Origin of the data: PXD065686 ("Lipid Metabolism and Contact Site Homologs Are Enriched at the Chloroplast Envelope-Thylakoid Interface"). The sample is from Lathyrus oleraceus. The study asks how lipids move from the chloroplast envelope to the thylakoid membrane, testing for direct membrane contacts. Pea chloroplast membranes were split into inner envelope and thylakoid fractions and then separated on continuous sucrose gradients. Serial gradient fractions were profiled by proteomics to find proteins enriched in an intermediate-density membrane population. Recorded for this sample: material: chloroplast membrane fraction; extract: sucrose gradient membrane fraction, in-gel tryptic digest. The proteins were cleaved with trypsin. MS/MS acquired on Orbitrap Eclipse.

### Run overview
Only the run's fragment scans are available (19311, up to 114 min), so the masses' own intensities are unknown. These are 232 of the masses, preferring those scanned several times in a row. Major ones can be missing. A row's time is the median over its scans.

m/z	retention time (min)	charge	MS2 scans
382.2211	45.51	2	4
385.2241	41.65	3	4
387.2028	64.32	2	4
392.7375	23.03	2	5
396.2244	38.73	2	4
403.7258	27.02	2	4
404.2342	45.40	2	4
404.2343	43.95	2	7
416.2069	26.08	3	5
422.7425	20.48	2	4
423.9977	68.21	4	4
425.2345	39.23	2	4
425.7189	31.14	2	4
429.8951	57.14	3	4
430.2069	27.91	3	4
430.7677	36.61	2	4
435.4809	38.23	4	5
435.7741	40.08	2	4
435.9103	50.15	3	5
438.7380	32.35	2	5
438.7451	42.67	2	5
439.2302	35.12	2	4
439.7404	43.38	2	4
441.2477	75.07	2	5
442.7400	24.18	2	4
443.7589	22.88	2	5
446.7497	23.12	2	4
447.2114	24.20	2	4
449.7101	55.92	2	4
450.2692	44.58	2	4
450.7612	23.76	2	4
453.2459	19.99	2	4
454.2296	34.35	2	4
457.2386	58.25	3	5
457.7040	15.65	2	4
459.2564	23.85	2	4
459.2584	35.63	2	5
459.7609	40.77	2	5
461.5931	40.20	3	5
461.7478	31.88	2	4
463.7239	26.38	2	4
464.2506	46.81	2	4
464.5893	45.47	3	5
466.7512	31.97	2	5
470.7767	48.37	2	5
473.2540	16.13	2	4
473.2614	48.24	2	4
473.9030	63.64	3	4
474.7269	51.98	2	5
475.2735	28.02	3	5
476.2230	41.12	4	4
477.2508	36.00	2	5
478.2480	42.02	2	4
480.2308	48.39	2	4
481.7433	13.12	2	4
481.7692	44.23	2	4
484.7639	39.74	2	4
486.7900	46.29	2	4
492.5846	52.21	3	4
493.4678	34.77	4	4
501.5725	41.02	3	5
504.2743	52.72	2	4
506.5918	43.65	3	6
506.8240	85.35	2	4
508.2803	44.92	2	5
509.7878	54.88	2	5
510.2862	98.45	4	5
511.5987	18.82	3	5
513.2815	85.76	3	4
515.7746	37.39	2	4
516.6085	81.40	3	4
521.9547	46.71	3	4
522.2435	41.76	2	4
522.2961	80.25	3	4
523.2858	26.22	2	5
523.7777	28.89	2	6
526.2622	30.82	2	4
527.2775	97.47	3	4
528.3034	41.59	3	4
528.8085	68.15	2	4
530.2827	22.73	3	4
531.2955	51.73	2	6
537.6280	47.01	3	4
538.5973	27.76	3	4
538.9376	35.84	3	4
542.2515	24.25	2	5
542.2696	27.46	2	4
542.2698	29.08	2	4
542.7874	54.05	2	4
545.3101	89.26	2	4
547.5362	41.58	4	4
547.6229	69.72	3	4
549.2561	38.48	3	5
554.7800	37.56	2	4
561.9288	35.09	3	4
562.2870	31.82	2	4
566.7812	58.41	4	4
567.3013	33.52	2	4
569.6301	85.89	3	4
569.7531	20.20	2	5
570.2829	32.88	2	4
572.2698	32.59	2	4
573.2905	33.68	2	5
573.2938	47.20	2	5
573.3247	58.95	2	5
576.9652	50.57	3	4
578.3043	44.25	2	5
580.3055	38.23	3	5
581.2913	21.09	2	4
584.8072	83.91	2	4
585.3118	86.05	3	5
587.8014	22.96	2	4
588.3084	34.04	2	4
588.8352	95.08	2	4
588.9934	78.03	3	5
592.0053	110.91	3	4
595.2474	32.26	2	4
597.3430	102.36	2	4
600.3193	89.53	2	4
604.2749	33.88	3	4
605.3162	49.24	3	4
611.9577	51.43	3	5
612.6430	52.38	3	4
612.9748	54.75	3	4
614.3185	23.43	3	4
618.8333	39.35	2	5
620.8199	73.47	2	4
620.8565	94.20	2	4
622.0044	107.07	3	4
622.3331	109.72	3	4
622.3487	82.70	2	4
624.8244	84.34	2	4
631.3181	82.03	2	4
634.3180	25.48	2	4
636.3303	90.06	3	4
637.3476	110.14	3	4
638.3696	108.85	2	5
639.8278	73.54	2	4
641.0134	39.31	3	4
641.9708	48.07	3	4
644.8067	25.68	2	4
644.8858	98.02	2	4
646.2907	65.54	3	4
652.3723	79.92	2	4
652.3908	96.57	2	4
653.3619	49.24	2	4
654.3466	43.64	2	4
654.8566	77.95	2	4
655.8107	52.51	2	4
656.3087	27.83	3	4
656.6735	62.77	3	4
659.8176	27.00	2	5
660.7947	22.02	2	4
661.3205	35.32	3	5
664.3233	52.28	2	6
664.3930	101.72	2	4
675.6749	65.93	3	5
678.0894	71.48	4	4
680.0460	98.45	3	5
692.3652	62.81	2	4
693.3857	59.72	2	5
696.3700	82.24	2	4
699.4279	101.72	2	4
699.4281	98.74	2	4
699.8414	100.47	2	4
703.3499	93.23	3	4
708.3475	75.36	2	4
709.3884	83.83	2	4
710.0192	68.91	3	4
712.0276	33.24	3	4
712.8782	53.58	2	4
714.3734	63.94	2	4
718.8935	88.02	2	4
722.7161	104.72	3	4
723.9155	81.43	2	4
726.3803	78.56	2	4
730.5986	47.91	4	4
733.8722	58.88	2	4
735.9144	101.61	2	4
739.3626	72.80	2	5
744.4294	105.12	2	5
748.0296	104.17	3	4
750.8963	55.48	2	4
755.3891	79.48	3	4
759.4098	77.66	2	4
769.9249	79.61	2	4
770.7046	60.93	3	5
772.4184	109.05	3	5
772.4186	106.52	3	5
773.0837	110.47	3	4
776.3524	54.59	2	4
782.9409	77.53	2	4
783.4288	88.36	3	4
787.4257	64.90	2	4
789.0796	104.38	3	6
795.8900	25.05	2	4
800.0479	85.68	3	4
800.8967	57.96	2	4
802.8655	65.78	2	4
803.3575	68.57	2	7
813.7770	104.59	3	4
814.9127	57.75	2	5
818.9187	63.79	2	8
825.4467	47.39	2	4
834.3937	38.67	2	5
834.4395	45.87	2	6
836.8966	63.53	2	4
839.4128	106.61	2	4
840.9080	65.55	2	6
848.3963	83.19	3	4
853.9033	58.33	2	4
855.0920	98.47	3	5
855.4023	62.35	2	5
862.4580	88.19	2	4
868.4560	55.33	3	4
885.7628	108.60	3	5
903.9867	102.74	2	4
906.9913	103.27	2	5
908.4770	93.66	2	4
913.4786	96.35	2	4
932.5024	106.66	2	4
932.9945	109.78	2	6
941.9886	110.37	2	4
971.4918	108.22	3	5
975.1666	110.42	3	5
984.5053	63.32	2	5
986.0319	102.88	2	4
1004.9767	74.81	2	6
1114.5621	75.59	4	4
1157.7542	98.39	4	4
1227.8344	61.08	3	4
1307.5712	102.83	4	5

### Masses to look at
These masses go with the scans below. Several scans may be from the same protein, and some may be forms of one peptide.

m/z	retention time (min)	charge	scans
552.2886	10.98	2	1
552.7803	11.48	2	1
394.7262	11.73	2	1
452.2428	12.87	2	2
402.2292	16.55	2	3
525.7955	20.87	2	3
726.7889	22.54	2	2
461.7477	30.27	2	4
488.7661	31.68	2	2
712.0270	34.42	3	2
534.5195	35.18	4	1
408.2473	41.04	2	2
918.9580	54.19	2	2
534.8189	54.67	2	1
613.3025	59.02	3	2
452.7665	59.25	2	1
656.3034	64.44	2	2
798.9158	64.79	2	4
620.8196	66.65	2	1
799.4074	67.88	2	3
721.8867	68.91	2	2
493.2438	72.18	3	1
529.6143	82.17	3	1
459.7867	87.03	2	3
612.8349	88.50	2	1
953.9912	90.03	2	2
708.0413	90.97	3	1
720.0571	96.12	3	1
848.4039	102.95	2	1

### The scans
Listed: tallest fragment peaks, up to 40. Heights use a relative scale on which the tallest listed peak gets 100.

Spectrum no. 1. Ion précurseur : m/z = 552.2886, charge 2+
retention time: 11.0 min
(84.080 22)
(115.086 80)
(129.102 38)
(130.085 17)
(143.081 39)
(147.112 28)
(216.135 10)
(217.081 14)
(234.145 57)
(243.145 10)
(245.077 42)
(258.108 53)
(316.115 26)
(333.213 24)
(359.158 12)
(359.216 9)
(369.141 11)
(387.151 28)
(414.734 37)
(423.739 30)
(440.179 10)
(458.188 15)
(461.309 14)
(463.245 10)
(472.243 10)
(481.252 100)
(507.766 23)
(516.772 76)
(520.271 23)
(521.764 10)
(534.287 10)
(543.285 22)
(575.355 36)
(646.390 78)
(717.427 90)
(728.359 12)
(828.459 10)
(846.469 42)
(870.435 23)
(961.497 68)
First choice: AADEAANKVSK (prob. 99%)
Protein: NAD(P)-binding domain-containing protein (KIW84_075688, A0A9D4ZZT6)
Peak assignments: imm. K-17 84.080, a2 115.086, y1-18 129.102, y1-17 130.085, b2 143.081, y1 147.112, y2-18 216.135, int DE-28 217.081, y2 234.145, int NK 243.145, int DE 245.077, b3 258.108, int ADE 316.115, y3 333.213, a4 359.158, y7^2 359.216, b4-18 369.141, b4 387.151, y8-18^2 414.734, y8^2 423.739, b5-18 440.179, b5 458.188, y4 461.309, y9-18^2 472.243, y9^2 481.252, y10-18^2 507.766, y10^2 516.772, parent-18^2 543.285, y5 575.355, y6 646.390, y7 717.427, y8-18 828.459, y8 846.469, b9 870.435, y9 961.497

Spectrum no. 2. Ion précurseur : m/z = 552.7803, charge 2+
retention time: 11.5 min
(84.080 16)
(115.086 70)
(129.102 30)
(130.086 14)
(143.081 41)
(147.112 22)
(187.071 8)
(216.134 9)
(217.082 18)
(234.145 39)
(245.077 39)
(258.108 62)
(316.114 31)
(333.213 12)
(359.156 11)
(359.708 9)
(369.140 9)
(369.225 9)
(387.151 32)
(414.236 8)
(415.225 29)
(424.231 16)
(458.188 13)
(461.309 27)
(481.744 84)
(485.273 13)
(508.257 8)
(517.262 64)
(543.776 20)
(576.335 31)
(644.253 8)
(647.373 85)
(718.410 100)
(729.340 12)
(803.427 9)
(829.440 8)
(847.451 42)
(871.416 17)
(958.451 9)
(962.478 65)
Relative to scan 1, this peptide measures about 0.98 Da heavier. The peaks in common include scan 1's b2, b3, b4, b5, y1, y2, y3 and y4. Shifted by that mass, divided by the ion's charge: that scan's b9 to 871.416, y5 to 576.335, y6 to 647.373, y7 to 718.410, y7^2 to 359.708.
First choice: AADEAAN(+0.98)KVSK (prob. 99%)
Protein: NAD(P)-binding domain-containing protein (KIW84_075688, A0A9D4ZZT6)
Peak assignments: imm. K-17 84.080, a2 115.086, y1-18 129.102, y1-17 130.086, b2 143.081, y1 147.112, int AD 187.071, y2-18 216.134, int DE-28 217.082, y2 234.145, int DE 245.077, b3 258.108, int ADE 316.114, y3 333.213, a4 359.156, y7^2 359.708, b4-18 369.140, b4 387.151, int AN(+0.98)KV 414.236, y8-18^2 415.225, y8^2 424.231, b5 458.188, y4 461.309, y9^2 481.744, y10-18^2 508.257, y10^2 517.262, parent-18^2 543.776, y5 576.335, b7 644.253, y6 647.373, y7 718.410, y8-18 829.440, y8 847.451, b9 871.416, b10 958.451, y9 962.478

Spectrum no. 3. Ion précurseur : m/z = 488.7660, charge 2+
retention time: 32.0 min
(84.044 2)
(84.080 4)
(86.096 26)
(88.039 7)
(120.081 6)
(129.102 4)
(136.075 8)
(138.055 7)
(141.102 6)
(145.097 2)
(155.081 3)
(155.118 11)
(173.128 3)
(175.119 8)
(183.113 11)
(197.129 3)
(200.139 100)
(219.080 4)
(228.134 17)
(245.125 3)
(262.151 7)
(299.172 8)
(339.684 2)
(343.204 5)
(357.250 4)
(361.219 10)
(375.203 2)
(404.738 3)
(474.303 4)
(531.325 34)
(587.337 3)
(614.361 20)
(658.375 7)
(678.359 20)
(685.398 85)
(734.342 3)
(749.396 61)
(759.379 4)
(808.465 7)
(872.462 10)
First choice: NIAM(+15.99)GIVSR (prob. 99%)
Protein: Protein abci12 (KIW84_014985, A0A9D5H001)
Peak assignments: imm. L/I 86.096, y1 175.119, a2 200.139, int AM(+15.99) 219.080, b2 228.134, y2-17 245.125, y2 262.151, b3 299.172, y6^2 339.684, y7-64^2 343.204, y3 361.219, y7^2 375.203, y4 474.303, y5 531.325, y6-64 614.361, y6 678.359, y7-64 685.398, y7 749.396

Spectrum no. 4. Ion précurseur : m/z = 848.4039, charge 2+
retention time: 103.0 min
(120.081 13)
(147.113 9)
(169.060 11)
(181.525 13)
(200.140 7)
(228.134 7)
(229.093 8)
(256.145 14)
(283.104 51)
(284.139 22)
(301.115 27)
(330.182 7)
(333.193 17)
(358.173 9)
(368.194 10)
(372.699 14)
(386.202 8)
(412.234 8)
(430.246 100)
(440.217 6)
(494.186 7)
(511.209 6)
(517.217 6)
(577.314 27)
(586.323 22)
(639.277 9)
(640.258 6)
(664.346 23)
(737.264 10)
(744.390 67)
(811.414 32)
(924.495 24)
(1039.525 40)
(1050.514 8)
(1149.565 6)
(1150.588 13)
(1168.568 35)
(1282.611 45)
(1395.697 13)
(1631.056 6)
First choice: EGNLNEDIFSFPWK (prob. 99%)
Protein: Protein root UVB sensitive 6 (KIW84_040022, A0A9D4X413)
Peak assignments: imm. F 120.081, y1 147.113, b2-18 169.060, int NL-28 200.140, int NL 228.134, int PW-28 256.145, b3-18 283.104, int PW 284.139, b3 301.115, y2 333.193, y3-18 412.234, y3 430.246, y4 577.314, b6-18 639.277, b6-17 640.258, y5 664.346, y6 811.414, y7 924.495, y8 1039.525, y9 1168.568, y10 1282.611, y11 1395.697

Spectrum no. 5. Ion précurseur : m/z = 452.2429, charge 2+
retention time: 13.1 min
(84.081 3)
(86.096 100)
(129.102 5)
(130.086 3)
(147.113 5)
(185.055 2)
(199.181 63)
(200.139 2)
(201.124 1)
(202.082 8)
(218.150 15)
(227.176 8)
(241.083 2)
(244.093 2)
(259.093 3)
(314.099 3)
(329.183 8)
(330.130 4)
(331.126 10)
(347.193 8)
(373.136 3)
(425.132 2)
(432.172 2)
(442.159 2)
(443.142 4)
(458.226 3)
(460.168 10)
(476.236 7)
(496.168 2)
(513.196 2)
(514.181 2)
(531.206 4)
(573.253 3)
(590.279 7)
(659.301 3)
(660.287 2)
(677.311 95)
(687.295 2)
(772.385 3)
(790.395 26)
First choice: IISNEEAK (prob. 99%)
Protein: NAD(P)-binding domain-containing protein (KIW84_075688, A0A9D4ZZT6)
Peak assignments: imm. K-17 84.081, imm. L/I 86.096, y1-18 129.102, y1-17 130.086, y1 147.113, a2 199.181, y2-18 200.139, y2-17 201.124, int SN 202.082, y2 218.150, b2 227.176, int EE-18 241.083, int NE 244.093, int EE 259.093, y3-18 329.183, int EEA 330.130, int SNE 331.126, y3 347.193, int NEE 373.136, y4-18 458.226, int SNEE 460.168, y4 476.236, y5-17 573.253, y5 590.279, y6-18 659.301, y6-17 660.287, y6 677.311, y7-18 772.385, y7 790.395

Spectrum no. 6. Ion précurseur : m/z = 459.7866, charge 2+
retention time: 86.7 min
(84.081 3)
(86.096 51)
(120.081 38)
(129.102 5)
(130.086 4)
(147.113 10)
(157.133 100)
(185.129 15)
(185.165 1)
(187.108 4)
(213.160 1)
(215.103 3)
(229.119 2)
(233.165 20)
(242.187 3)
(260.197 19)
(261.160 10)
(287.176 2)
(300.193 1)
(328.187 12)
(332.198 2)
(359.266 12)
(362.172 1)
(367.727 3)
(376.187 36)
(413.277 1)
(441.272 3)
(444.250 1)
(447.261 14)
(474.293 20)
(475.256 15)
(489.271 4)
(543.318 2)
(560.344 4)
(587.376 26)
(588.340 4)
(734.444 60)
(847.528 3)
First choice: ALFLDVLK (prob. 99%)
Protein: Uncharacterized protein (KIW84_061211, A0A9D5A426)
Peak assignments: imm. K-17 84.081, imm. L/I 86.096, imm. F 120.081, y1-18 129.102, y1-17 130.086, y1 147.113, a2 157.133, b2 185.129, int VL-28 185.165, int DV-28 187.108, int VL 213.160, int DV 215.103, int LD 229.119, int LF-28 233.165, y2-18 242.187, y2 260.197, int LF 261.160, int LDV 328.187, b3 332.198, y3 359.266, y6^2 367.727, int FLD 376.187, int LDVL 441.272, y4 474.293, int FLDV 475.256, int LFLD 489.271, y5 587.376, y6 734.444, y7 847.528

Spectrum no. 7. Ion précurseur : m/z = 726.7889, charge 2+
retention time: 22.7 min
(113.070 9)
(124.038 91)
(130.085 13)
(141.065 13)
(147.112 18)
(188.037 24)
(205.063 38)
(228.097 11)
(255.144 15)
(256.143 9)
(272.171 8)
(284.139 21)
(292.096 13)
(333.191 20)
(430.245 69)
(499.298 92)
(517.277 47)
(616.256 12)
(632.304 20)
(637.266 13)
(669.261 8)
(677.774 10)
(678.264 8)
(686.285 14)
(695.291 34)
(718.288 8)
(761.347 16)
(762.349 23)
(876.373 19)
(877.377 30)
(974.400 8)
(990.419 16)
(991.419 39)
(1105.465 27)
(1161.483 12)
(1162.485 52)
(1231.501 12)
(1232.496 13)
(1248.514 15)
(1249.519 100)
First choice: GM(+15.99)SGNNDEDSPWK (prob. 99%)
Protein: Uncharacterized protein (KIW84_061211, A0A9D5A426)
Peak assignments: y1-17 130.085, b2-64 141.065, y1 147.112, b2 205.063, b3-64 228.097, b3 292.096, y2 333.191, y3 430.245, y4 517.277, y5 632.304, y6 761.347, y7 876.373, y8 990.419, y10 1161.483, y11 1248.514

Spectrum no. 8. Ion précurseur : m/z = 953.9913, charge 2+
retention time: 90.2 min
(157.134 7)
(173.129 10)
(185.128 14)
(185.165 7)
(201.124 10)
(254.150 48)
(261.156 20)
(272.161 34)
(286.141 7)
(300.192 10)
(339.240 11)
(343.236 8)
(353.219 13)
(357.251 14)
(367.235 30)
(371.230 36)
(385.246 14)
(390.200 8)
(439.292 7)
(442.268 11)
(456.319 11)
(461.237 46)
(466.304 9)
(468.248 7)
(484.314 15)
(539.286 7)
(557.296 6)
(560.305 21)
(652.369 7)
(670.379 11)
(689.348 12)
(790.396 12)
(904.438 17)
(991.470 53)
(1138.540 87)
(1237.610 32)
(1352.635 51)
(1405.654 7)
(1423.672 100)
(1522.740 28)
First choice: IASLVADVFSNTEVAENK (prob. 99%)
Protein: NAD(P)-binding domain-containing protein (KIW84_075688, A0A9D4ZZT6)
Peak assignments: a2 157.134, int SL-28 173.129, b2 185.128, int SL 201.124, b3-18 254.150, y2 261.156, b3 272.161, int VAD 286.141, int SLV 300.192, a4 357.251, b4-18 367.235, int ASLV 371.230, b4 385.246, y3 390.200, a5 456.319, y4 461.237, b5-18 466.304, b5 484.314, y5 560.305, b7-18 652.369, b7 670.379, y6 689.348, y7 790.396, y8 904.438, y9 991.470, y10 1138.540, y11 1237.610, y12 1352.635, y13-18 1405.654, y13 1423.672, y14 1522.740

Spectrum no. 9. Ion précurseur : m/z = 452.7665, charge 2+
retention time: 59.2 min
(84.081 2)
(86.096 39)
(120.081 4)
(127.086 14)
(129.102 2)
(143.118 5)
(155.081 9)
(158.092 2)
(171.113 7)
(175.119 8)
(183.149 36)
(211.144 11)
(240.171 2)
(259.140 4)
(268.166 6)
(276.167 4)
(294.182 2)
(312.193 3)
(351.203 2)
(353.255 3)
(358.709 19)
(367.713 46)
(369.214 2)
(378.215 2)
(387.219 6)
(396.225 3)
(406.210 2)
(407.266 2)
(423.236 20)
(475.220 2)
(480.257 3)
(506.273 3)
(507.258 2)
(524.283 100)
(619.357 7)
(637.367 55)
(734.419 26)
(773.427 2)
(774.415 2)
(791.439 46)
First choice: LGPLTFTR (prob. 99%)
Protein: Protein abci12 (KIW84_014985, A0A9D5H001)
Peak assignments: imm. L/I 86.096, imm. F 120.081, int GP-28 127.086, a2 143.118, int GP 155.081, y1-17 158.092, b2 171.113, y1 175.119, int PL-28 183.149, int PL 211.144, a3 240.171, y2-17 259.140, b3 268.166, y2 276.167, int PLT-18 294.182, int PLT 312.193, y6-18^2 358.709, y6^2 367.713, int GPLT 369.214, y7-18^2 387.219, y7^2 396.225, y3-17 406.210, y3 423.236, y4-18 506.273, y4-17 507.258, y4 524.283, y5-18 619.357, y5 637.367, y6 734.419, y7-18 773.427, y7-17 774.415, y7 791.439

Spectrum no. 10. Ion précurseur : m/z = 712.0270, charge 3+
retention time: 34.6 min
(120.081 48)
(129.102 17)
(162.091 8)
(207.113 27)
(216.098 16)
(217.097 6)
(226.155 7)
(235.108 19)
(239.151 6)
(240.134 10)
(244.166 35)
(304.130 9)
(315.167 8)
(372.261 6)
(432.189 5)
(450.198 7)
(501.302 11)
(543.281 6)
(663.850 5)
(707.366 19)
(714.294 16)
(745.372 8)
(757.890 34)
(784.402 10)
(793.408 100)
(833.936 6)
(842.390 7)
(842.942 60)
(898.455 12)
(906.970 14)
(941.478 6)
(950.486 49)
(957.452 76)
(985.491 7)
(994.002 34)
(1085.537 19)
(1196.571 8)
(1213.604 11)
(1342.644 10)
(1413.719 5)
First choice: FSSQVATSIQKPDEDEKPK (prob. 99%)
Protein: NAD(P)-binding domain-containing protein (KIW84_075688, A0A9D4ZZT6)
Peak assignments: imm. F 120.081, y1-18 129.102, a2 207.113, int SQ 216.098, b2-18 217.097, y2-18 226.155, b2 235.108, y2 244.166, b3-18 304.130, int SQV 315.167, y3 372.261, b4-18 432.189, b4 450.198, y4 501.302, y9^2 543.281, y11^2 663.850, y12^2 707.366, int PDEDEK 714.294, y6 745.372, y13^2 757.890, y14-18^2 784.402, y14^2 793.408, y15-18^2 833.936, y7-18 842.390, y15^2 842.942, y16-17^2 898.455, y16^2 906.970, y17-18^2 941.478, y17^2 950.486, y8 957.452, y18^2 994.002, y9 1085.537, y10-17 1196.571, y10 1213.604, y12 1413.719

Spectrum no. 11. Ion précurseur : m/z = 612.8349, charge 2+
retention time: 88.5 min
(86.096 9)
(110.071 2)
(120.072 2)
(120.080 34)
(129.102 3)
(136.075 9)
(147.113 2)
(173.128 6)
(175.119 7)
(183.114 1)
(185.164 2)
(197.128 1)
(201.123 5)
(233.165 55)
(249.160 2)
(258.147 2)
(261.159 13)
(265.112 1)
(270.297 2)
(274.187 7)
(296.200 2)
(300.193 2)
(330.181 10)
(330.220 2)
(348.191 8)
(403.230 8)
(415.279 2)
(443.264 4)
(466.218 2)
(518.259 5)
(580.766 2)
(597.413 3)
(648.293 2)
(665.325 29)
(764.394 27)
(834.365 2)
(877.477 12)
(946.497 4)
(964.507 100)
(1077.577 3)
First choice: FISLVFDEVR (prob. 99%)
Protein: Protein abci12 (KIW84_014985, A0A9D5H001)
Peak assignments: imm. L/I 86.096, imm. F 120.080, int IS-28 173.128, y1 175.119, int IS-18 183.114, int IS 201.123, a2 233.165, b2 261.159, y2 274.187, int SLV 300.193, b3-18 330.181, b3 348.191, y3 403.230, b4-18 443.264, y4 518.259, y5-17 648.293, y5 665.325, y6 764.394, y7 877.477, y8-18 946.497, y8 964.507

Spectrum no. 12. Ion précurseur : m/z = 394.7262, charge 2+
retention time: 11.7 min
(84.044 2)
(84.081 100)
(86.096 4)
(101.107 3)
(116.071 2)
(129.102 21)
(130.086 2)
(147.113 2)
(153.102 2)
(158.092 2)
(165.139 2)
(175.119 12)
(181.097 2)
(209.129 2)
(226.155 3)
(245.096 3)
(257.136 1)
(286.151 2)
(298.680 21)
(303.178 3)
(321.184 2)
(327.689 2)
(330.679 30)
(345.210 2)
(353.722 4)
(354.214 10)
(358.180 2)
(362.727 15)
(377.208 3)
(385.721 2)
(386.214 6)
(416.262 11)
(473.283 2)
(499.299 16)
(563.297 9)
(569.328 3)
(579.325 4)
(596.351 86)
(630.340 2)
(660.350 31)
First choice: KPM(+15.99)AGIR (prob. 98%)
Protein: Uncharacterized protein (KIW84_041842, A0A9D5ARR9)
Peak assignments: imm. K-17 84.081, imm. L/I 86.096, a1 101.107, y1-17 158.092, y1 175.119, b2-17 209.129, b2 226.155, y6-64^2 298.680, y6^2 330.679, parent-64^2 362.727, parent-18^2 385.721, parent-17^2 386.214, y4 416.262, y5-64 499.299, y5 563.297, y6-64 596.351, y6 660.350

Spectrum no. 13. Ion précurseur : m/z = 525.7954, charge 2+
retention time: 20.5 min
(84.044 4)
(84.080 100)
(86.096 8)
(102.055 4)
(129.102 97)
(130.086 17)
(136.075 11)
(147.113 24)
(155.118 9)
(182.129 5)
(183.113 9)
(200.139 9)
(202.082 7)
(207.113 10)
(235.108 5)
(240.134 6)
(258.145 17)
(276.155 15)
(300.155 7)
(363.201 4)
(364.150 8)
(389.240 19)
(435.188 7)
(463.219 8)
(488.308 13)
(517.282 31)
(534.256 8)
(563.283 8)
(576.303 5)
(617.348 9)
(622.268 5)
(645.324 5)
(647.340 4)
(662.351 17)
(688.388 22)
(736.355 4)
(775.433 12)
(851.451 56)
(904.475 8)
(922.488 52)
First choice: KAYAEVLEK (prob. 99%)
Protein: NAD(P)-binding domain-containing protein (KIW84_075688, A0A9D4ZZT6)
Peak assignments: imm. E-18 84.044, imm. K-17 84.080, imm. L/I 86.096, imm. E 102.055, y1-18 129.102, y1-17 130.086, imm. Y 136.075, y1 147.113, b2-18 182.129, b2-17 183.113, b2 200.139, int AY-28 207.113, int AY 235.108, y2-18 258.145, y2 276.155, int AEV 300.155, b3 363.201, int YAE 364.150, y3 389.240, int AYAE 435.188, int YAEV 463.219, y4 488.308, parent-17^2 517.282, b5 563.283, y5 617.348, b6-17 645.324, b6 662.351, y6 688.388, b7 775.433, y7 851.451, b8 904.475, y8 922.488

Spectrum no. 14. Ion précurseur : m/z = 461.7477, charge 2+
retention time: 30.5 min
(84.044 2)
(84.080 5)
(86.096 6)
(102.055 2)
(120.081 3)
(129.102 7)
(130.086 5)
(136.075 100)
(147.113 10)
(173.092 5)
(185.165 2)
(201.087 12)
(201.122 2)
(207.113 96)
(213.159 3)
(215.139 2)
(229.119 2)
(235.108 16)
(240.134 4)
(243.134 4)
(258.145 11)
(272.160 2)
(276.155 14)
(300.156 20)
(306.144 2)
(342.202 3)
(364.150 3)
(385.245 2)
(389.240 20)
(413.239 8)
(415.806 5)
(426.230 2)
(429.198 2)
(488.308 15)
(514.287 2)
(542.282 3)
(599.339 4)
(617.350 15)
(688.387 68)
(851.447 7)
Compared with scan 13, this peptide measures about 128.10 Da lighter. Recurring here: that scan's y1, y2, y3, y4, y5, y6 and y7. Shifted by that mass: that scan's b3 to 235.108 (b2 here).
First choice: AYAEVLEK (prob. 99%)
Protein: NAD(P)-binding domain-containing protein (KIW84_075688, A0A9D4ZZT6)
Peak assignments: imm. E-18 84.044, imm. K-17 84.080, imm. L/I 86.096, imm. E 102.055, y1-18 129.102, y1-17 130.086, imm. Y 136.075, y1 147.113, int AE-28 173.092, int VL-28 185.165, int AE 201.087, int EV-28 201.122, a2 207.113, int VL 213.159, int LE-28 215.139, int EV 229.119, b2 235.108, int LE 243.134, y2-18 258.145, y2 276.155, int AEV 300.156, b3 306.144, int EVL 342.202, int YAE 364.150, y3 389.240, int AEVL 413.239, y7^2 426.230, y4 488.308, y5-18 599.339, y5 617.350, y6 688.387, y7 851.447

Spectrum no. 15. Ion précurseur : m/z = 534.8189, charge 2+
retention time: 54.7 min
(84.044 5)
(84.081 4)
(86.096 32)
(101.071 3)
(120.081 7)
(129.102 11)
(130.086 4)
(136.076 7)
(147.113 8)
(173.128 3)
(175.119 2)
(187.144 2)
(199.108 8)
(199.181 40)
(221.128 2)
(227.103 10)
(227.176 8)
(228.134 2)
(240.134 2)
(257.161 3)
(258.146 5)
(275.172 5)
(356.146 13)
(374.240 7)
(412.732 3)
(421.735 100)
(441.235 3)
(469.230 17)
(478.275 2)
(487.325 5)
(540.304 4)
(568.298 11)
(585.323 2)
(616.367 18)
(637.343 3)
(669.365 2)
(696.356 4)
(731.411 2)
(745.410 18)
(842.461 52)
First choice: LLPEEIVQK (prob. 99%)
Protein: Amine oxidase domain-containing protein (KIW84_040008, A0A9D4X8V3)
Peak assignments: imm. E-18 84.044, imm. K-17 84.081, imm. L/I 86.096, imm. Q 101.071, y1-18 129.102, y1-17 130.086, y1 147.113, int PE-28 199.108, a2 199.181, int PE 227.103, b2 227.176, int VQ 228.134, y2-18 257.161, y2-17 258.146, y2 275.172, int PEE 356.146, y3 374.240, y7-18^2 412.732, y7^2 421.735, int LPEE 469.230, y8^2 478.275, y4 487.325, int PEEIV 568.298, y5 616.367, int PEEIVQ 696.356, y6 745.410, y7 842.461

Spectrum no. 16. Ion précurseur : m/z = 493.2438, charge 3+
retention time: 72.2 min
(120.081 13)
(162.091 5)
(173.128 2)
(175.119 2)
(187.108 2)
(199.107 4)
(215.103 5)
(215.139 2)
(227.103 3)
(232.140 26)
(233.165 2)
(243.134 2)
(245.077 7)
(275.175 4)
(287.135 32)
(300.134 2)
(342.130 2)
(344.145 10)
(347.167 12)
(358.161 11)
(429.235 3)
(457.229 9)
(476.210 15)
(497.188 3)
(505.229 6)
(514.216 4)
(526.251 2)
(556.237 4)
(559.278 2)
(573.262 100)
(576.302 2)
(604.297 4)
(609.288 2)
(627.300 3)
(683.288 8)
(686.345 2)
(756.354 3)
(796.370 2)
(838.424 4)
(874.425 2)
First choice: VDELFSTIPEDGR (prob. 99%)
Protein: NAD(P)-binding domain-containing protein (KIW84_075688, A0A9D4ZZT6)
Peak assignments: imm. F 120.081, y1 175.119, a2 187.108, int PE-28 199.107, b2 215.103, int TI 215.139, int PE 227.103, y2 232.140, int EL 243.134, int DE 245.077, y5^2 287.135, int PED 342.130, b3 344.145, y3 347.167, int DEL 358.161, a4 429.235, b4 457.229, y4 476.210, int DELF 505.229, y5-17 556.237, y10-17^2 559.278, y5 573.262, a5 576.302, b5 604.297, y6 686.345, y8 874.425

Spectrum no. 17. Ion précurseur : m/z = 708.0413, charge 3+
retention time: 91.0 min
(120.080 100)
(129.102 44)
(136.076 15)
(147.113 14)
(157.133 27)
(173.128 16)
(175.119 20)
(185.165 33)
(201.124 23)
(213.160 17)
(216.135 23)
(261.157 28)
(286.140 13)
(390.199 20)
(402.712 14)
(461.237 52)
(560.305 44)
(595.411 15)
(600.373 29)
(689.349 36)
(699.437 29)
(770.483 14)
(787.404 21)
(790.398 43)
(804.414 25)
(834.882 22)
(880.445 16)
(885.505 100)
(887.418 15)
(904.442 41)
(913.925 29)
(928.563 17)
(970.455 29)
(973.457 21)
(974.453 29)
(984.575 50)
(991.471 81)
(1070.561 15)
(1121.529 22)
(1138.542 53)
Against scan 8, this peptide measures about 215.13 Da heavier. Recurring here: scan 8's y3, y4, y5, y6, y7, y8, y9 and y10. Moved by the same mass: scan 8's b4 to 600.373 (b6 here), b5 to 699.437 (b7 here), b7 to 885.505 (b9 here).
First choice: SKIASLVADVFSNTEVAENK (prob. 99%)
Protein: NAD(P)-binding domain-containing protein (KIW84_075688, A0A9D4ZZT6)
Peak assignments: imm. F 120.080, y1-18 129.102, y1 147.113, int SL-28 173.128, int LV-28 185.165, int SL 201.124, int LV 213.160, b2 216.135, y2 261.157, int VAD 286.140, y3 390.199, y4 461.237, y5 560.305, b6 600.373, y6 689.349, b7 699.437, b8 770.483, y7 790.398, b9 885.505, y8-17 887.418, y8 904.442, y9-18 973.457, y9-17 974.453, b10 984.575, y9 991.471, y10 1138.542

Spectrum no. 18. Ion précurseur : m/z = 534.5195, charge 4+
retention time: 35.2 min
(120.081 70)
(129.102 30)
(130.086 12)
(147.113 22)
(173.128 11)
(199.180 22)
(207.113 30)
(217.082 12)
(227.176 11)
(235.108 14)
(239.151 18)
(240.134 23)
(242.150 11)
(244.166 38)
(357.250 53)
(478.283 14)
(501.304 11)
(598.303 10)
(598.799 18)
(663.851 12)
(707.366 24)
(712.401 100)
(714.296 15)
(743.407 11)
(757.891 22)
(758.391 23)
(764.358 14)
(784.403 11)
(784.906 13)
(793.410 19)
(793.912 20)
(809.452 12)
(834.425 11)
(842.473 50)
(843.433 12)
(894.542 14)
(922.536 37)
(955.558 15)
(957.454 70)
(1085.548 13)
Compared with scan 10, this peptide measures about 0.99 Da heavier. Shared peaks include that scan's y2, y4, y8, y9, y11^2, y12^2, y13^2 and y14^2.
First choice: FSSQ(+0.98)VATSIQKPDEDEKPK (prob. 65%); alternatively FSSQVATSIQKPDEDEKPK with an M+1 precursor (prob. 20%)
Protein: NAD(P)-binding domain-containing protein (KIW84_075688, A0A9D4ZZT6)
Peak assignments, assuming the first: imm. F 120.081, y1-18 129.102, y1-17 130.086, y1 147.113, a2 207.113, int SQ(+0.98) 217.082, b2 235.108, y4-18^2 242.150, y2 244.166, y4 501.304, y10-18^2 598.303, y10-17^2 598.799, y11^2 663.851, y12^2 707.366, int PDEDEK 714.296, y13^2 757.891, y13^2 isotope 758.391, y14-18^2 784.403, y14-18^2 isotope 784.906, y14^2 793.410, y14^2 isotope 793.912, y15-17^2 834.425, y8 957.454, y9 1085.548

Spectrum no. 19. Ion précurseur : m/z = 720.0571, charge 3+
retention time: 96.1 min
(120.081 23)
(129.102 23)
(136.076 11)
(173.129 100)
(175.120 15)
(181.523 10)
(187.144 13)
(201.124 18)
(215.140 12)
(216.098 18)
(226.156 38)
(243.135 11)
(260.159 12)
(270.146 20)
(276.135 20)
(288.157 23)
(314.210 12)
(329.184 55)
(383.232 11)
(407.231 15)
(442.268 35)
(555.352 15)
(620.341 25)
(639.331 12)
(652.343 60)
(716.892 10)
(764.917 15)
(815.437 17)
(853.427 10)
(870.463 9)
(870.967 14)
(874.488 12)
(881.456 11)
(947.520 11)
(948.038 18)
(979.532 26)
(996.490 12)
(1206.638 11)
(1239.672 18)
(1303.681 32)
First choice: SLSLQTPKPPLDELM(+15.99)AFVR (prob. 99%)
Protein: Protein root UVB sensitive 6 (KIW84_040022, A0A9D4X413)
Peak assignments: imm. F 120.081, a2 173.129, y1 175.120, b2 201.124, int EL-28 215.140, int PK 226.156, int EL 243.135, a3 260.159, b3-18 270.146, b3 288.157, int LSL 314.210, int SLQ 329.184, b4-18 383.232, int LSLQ 442.268, y11-64^2 620.341, y5 639.331, y11^2 652.343, y13^2 764.917, y14^2 815.437, y15-18^2 870.463, y15-17^2 870.967, y7 881.456, y17^2 979.532, y8 996.490, y10 1206.638, y11-64 1239.672, y11 1303.681

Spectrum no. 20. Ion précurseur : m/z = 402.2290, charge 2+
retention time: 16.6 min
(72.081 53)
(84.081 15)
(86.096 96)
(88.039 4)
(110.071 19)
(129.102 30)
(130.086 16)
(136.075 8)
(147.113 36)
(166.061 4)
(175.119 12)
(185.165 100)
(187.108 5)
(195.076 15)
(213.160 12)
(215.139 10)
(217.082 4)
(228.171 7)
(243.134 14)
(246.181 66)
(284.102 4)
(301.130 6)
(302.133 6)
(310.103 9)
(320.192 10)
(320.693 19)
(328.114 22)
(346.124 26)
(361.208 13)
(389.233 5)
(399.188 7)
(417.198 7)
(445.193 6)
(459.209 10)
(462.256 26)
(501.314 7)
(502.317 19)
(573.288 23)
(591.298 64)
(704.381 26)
First choice: VIETDVK (prob. 99%)
Protein: NAD(P)-binding domain-containing protein (KIW84_075688, A0A9D4ZZT6)
Peak assignments: imm. V 72.081, imm. K-17 84.081, imm. L/I 86.096, imm. D 88.039, y1-18 129.102, y1-17 130.086, y1 147.113, a2 185.165, b2 213.160, int IE-28 215.139, int TD 217.082, y2-18 228.171, int IE 243.134, y2 246.181, int ETD-18 328.114, int ETD 346.124, y3 361.208, int ETDV 445.193, int IETD 459.209, y4 462.256, y5-18 573.288, y5 591.298, y6 704.381

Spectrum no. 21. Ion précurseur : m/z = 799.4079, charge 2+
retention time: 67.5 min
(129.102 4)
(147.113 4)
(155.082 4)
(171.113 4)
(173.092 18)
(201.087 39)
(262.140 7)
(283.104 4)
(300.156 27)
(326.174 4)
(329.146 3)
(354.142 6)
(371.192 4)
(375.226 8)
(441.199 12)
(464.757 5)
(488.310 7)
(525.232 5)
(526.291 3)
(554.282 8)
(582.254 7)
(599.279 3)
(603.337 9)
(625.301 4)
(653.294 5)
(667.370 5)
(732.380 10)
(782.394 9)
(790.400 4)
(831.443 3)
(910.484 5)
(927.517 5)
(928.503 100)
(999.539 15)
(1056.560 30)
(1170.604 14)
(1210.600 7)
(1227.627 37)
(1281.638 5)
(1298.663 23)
First choice: AEVAGNGAPVEDILN(+0.98)K (prob. 99%)
Protein: NAD(P)-binding domain-containing protein (KIW84_075688, A0A9D4ZZT6)
Peak assignments: y1-18 129.102, y1 147.113, int VA 171.113, a2 173.092, b2 201.087, y2 262.140, b3 300.156, int PVE 326.174, b4 371.192, y3 375.226, int PVED 441.199, y8^2 464.757, y4 488.310, b6-17 525.232, int PVEDI 554.282, b7-17 582.254, b7 599.279, y5 603.337, b8-17 653.294, int PVEDIL 667.370, y6 732.380, parent-18^2 790.400, y7 831.443, y8-18 910.484, y8 928.503, y9 999.539, y10 1056.560, y11 1170.604, y12-17 1210.600, y12 1227.627, y13-17 1281.638, y13 1298.663

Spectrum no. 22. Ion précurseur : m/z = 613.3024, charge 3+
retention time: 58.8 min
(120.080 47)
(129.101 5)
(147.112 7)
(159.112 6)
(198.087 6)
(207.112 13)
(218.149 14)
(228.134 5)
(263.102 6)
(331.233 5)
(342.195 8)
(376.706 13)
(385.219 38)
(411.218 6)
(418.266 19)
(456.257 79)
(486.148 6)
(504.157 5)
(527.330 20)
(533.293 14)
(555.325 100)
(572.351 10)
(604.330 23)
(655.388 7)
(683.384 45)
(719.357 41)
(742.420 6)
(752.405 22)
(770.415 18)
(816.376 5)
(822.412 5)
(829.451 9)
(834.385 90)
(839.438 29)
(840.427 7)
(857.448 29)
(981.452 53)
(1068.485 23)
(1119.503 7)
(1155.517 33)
First choice: RLN(+0.98)AVQSSFDDADSIAK (prob. 98%)
Protein: NAD(P)-binding domain-containing protein (KIW84_075688, A0A9D4ZZT6)
Peak assignments: imm. F 120.080, y1-18 129.101, y1 147.112, y2 218.149, int VQ 228.134, int FD 263.102, y3 331.233, b6^2 342.195, b7-18^2 376.706, b3 385.219, y4 418.266, b4 456.257, a5 527.330, y5 533.293, b5 555.325, y6 604.330, a6 655.388, b6 683.384, y7 719.357, a7 742.420, b7-18 752.405, b7 770.415, y8-18 816.376, a8 829.451, y8 834.385, b8-18 839.438, b8-17 840.427, b8 857.448, y9 981.452, y10 1068.485, y11 1155.517

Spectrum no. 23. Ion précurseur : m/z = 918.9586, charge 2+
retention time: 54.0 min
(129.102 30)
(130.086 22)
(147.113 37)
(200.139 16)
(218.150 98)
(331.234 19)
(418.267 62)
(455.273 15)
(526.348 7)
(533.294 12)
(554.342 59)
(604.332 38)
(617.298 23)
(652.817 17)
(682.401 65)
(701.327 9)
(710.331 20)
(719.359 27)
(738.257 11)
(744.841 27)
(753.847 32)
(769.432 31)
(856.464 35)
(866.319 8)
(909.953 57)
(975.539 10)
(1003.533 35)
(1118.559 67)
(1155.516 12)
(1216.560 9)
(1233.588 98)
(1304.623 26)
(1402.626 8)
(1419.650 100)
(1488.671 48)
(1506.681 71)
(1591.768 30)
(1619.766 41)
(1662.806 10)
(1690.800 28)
Against scan 22, this peptide measures about 0.98 Da lighter. Recurring here: scan 22's y1, y2, y3, y4, y5, y6, y7 and y11. Shifted by that mass: scan 22's b4 to 455.273, b5 to 554.342, b6 to 682.401, b7 to 769.432, b8 to 856.464.
First choice: RLNAVQSSFDDADSIAK (prob. 99%)
Protein: NAD(P)-binding domain-containing protein (KIW84_075688, A0A9D4ZZT6)
Peak assignments: y1-18 129.102, y1-17 130.086, y1 147.113, y2-18 200.139, y2 218.150, y3 331.234, y4 418.267, b4 455.273, a5 526.348, y5 533.294, b5 554.342, y6 604.332, b11^2 617.298, b12^2 652.817, b6 682.401, b13-18^2 701.327, b13^2 710.331, y7 719.359, b14-18^2 744.841, b14^2 753.847, b7 769.432, b8 856.464, parent-18^2 909.953, a9 975.539, b9 1003.533, b10 1118.559, y11 1155.516, b11-17 1216.560, b11 1233.588, b12 1304.623, b13-17 1402.626, b13 1419.650, b14-18 1488.671, b14 1506.681, a15 1591.768, b15 1619.766, y16-18 1662.806, b16 1690.800

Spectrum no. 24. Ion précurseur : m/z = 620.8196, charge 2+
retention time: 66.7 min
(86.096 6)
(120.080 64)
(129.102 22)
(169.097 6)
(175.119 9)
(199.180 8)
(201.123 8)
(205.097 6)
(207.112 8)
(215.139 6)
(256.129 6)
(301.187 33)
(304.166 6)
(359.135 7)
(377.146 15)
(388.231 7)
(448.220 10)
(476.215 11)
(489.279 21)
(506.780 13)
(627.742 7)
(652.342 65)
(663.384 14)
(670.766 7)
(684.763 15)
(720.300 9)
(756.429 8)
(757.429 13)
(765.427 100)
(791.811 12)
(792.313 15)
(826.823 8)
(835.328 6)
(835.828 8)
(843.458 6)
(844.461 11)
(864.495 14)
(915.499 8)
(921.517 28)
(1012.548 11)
First choice: GDFGVLYTAAAR (prob. 99%)
Protein: Amine oxidase domain-containing protein (KIW84_040008, A0A9D4X8V3)
Peak assignments: imm. L/I 86.096, imm. F 120.080, y1 175.119, int FG 205.097, int FGV 304.166, b4-18 359.135, b4 377.146, y4 388.231, a5 448.220, b5 476.215, y5 489.279, y6 652.342, y7 765.427, y8 864.495, y9 921.517

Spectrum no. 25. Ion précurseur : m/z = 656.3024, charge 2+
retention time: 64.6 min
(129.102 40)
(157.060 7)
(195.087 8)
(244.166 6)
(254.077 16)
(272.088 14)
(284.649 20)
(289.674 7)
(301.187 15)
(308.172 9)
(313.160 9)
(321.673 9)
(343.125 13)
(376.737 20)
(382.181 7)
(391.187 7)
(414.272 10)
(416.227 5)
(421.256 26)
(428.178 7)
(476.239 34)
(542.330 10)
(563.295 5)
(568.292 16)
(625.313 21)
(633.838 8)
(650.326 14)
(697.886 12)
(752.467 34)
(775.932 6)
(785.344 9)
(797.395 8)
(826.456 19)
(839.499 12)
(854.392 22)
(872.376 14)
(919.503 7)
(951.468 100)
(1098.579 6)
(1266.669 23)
First choice: N(+0.98)SSAPGFSFGSPR (prob. 90%)
Protein: NAD(P)-binding domain-containing protein (KIW84_075688, A0A9D4ZZT6)
Peak assignments: b3-18 272.088, b4-18 343.125, y4 416.227, y9^2 476.239, y5 563.295, y6 650.326, y7 797.395, y9 951.468

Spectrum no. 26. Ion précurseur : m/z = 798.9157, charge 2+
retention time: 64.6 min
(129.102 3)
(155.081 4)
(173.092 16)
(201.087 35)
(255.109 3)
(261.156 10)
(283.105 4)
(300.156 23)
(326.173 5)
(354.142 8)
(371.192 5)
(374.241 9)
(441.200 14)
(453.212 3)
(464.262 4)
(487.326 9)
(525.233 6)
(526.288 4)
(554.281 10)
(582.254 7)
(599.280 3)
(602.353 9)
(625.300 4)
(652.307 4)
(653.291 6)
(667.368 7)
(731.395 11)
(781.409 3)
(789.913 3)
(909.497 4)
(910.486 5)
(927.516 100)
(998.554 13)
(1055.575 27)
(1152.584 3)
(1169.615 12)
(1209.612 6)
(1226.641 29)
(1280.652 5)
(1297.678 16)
Compared with scan 21, this peptide measures about 0.98 Da lighter. The peaks in common include scan 21's b2, b3, b4 and b7. Shifted by that mass: that scan's y2 to 261.156, y3 to 374.241, y4 to 487.326, y5 to 602.353, y6 to 731.395.
First choice: AEVAGNGAPVEDILNK (prob. 99%)
Protein: NAD(P)-binding domain-containing protein (KIW84_075688, A0A9D4ZZT6)
Peak assignments: y1-18 129.102, a2 173.092, b2 201.087, y2 261.156, b3 300.156, int PVE 326.173, b4 371.192, y3 374.241, int PVED 441.200, y8^2 464.262, y4 487.326, b6-17 525.233, int PVEDI 554.281, b7-17 582.254, b7 599.280, y5 602.353, b8-18 652.307, b8-17 653.291, int PVEDIL 667.368, y6 731.395, parent-18^2 789.913, y8-17 910.486, y8 927.516, y9 998.554, y10 1055.575, y11-17 1152.584, y11 1169.615, y12-17 1209.612, y12 1226.641, y13-17 1280.652, y13 1297.678

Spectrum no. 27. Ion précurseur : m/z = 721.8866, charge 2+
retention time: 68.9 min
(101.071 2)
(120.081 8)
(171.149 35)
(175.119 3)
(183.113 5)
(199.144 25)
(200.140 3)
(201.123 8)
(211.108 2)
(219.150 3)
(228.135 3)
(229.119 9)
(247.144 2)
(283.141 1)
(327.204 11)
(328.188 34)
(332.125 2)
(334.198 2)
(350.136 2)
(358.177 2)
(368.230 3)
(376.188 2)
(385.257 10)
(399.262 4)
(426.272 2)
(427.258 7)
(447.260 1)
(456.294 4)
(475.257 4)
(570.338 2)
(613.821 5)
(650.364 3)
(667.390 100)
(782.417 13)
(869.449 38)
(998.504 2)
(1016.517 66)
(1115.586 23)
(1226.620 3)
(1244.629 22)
First choice: VVQ(+0.98)VFSDPNAPLR (prob. 99%)
Protein: NAD(P)-binding domain-containing protein (KIW84_075688, A0A9D4ZZT6)
Peak assignments: imm. F 120.081, a2 171.149, y1 175.119, b2 199.144, int VQ(+0.98)-28 201.123, int VF-28 219.150, int VQ(+0.98) 229.119, int VF 247.144, int PNA 283.141, b3 328.188, int FSD-18 332.125, y6^2 334.198, int FSD 350.136, y3-17 368.230, int Q(+0.98)VF 376.188, y3 385.257, a4 399.262, b4 427.258, y4 456.294, int VQ(+0.98)VF 475.257, y5 570.338, y6-17 650.364, y6 667.390, y7 782.417, y8 869.449, y9-18 998.504, y9 1016.517, y10 1115.586, y11-18 1226.620, y11 1244.629

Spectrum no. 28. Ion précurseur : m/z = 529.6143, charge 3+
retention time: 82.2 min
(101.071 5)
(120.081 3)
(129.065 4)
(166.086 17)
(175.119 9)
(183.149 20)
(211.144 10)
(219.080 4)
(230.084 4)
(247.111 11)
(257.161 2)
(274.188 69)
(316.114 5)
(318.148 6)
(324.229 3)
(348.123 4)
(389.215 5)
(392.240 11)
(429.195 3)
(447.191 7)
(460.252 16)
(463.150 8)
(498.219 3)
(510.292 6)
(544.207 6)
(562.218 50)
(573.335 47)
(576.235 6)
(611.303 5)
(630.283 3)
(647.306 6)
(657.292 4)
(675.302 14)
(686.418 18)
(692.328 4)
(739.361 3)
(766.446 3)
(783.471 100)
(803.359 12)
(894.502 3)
First choice: none found
Some peaks fit a peptide that may have been co-isolated: VM(+15.99)AEDLQPLLADVR [z=3] - y1 175.119, b2 247.111, y2 274.188, b3 318.148, y3 389.215, b4 447.191, y4 460.252, b5 562.218, y5 573.335, b6 675.302, y6 686.418, y7 783.471, b7 803.359

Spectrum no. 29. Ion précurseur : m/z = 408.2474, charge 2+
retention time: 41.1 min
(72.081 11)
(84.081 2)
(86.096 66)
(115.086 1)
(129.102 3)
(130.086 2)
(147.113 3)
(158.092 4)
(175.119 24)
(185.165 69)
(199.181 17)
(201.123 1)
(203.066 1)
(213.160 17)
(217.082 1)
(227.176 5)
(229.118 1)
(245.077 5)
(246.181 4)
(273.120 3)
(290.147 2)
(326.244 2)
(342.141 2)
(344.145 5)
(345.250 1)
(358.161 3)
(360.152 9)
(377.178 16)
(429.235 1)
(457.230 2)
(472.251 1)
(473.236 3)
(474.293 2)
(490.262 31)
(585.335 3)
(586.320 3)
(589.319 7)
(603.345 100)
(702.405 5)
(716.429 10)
First choice: LLDEVVK (prob. 90%)
Peak assignments: imm. V 72.081, imm. K-17 84.081, imm. L/I 86.096, y1-18 129.102, y1-17 130.086, y1 147.113, a2 199.181, b2 227.176, y2 246.181, int DEV 344.145, y3 345.250, int LDE 358.161, int LDEV 457.230, y4 474.293, y5 589.319, y6 702.405

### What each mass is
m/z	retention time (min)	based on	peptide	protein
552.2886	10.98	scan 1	AADEAANKVSK	NAD(P)-binding domain-containing protein (A0A9D4ZZT6)
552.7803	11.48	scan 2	AADEAAN(+0.98)KVSK	NAD(P)-binding domain-containing protein (A0A9D4ZZT6)
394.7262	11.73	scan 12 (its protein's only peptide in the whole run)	KPM(+15.99)AGIR	Uncharacterized protein (A0A9D5ARR9) (rests on one peptide)
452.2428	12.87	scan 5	IISNEEAK	NAD(P)-binding domain-containing protein (A0A9D4ZZT6)
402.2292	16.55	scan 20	VIETDVK	NAD(P)-binding domain-containing protein (A0A9D4ZZT6)
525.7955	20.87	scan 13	KAYAEVLEK	NAD(P)-binding domain-containing protein (A0A9D4ZZT6)
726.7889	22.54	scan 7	GM(+15.99)SGNNDEDSPWK	Uncharacterized protein (A0A9D5A426)
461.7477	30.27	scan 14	AYAEVLEK	NAD(P)-binding domain-containing protein (A0A9D4ZZT6)
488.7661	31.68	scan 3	NIAM(+15.99)GIVSR	Protein abci12 (A0A9D5H001)
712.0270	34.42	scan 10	FSSQVATSIQKPDEDEKPK	NAD(P)-binding domain-containing protein (A0A9D4ZZT6)
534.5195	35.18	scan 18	FSSQ(+0.98)VATSIQKPDEDEKPK (uncertain)	NAD(P)-binding domain-containing protein (A0A9D4ZZT6)
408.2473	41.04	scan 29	LLDEVVK	-
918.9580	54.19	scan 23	RLNAVQSSFDDADSIAK	NAD(P)-binding domain-containing protein (A0A9D4ZZT6)
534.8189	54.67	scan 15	LLPEEIVQK	Amine oxidase domain-containing protein (A0A9D4X8V3)
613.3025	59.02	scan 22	RLN(+0.98)AVQSSFDDADSIAK	NAD(P)-binding domain-containing protein (A0A9D4ZZT6)
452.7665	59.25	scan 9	LGPLTFTR	Protein abci12 (A0A9D5H001)
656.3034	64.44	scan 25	N(+0.98)SSAPGFSFGSPR	NAD(P)-binding domain-containing protein (A0A9D4ZZT6)
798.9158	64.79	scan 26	AEVAGNGAPVEDILNK	NAD(P)-binding domain-containing protein (A0A9D4ZZT6)
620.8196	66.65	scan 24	GDFGVLYTAAAR	Amine oxidase domain-containing protein (A0A9D4X8V3)
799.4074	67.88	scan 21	AEVAGNGAPVEDILN(+0.98)K	NAD(P)-binding domain-containing protein (A0A9D4ZZT6)
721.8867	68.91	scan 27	VVQ(+0.98)VFSDPNAPLR	NAD(P)-binding domain-containing protein (A0A9D4ZZT6)
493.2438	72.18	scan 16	VDELFSTIPEDGR	NAD(P)-binding domain-containing protein (A0A9D4ZZT6)
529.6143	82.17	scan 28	no label	-
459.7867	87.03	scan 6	ALFLDVLK	Uncharacterized protein (A0A9D5A426)
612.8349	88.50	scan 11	FISLVFDEVR	Protein abci12 (A0A9D5H001)
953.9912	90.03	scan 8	IASLVADVFSNTEVAENK	NAD(P)-binding domain-containing protein (A0A9D4ZZT6)
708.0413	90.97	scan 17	SKIASLVADVFSNTEVAENK	NAD(P)-binding domain-containing protein (A0A9D4ZZT6)
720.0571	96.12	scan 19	SLSLQTPKPPLDELM(+15.99)AFVR	Protein root UVB sensitive 6 (A0A9D4X413)
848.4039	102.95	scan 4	EGNLNEDIFSFPWK	Protein root UVB sensitive 6 (A0A9D4X413)

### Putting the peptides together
- Scans 1, 2, 5, 8, 10, 13, 14, 16, 17, 18, 20, 21, 22, 23, 25, 26 and 27: 13 peptides of NAD(P)-binding domain-containing protein (KIW84_075688, A0A9D4ZZT6). These scans cover residues 92-104, 157-181, 266-272, 310-342, 344-356, 358-366, 375-385, 392-407 and 420-438 of its 503 residues.
- Scans 3, 9 and 11: 3 peptides of Protein abci12 (KIW84_014985, A0A9D5H001). These scans cover residues 236-243 and 306-324 of its 410 residues.
- Scans 4 and 19: 2 peptides of Protein root UVB sensitive 6 (KIW84_040022, A0A9D4X413). These scans cover residues 92-110 and 341-354 of its 509 residues.
- Scans 6 and 7: 2 peptides of Uncharacterized protein (KIW84_061211, A0A9D5A426). These scans cover residues 124-136 and 223-230 of its 297 residues.
- Scans 15 and 24: 2 peptides of Amine oxidase domain-containing protein (KIW84_040008, A0A9D4X8V3). These scans cover residues 211-222 and 371-379 of its 587 residues.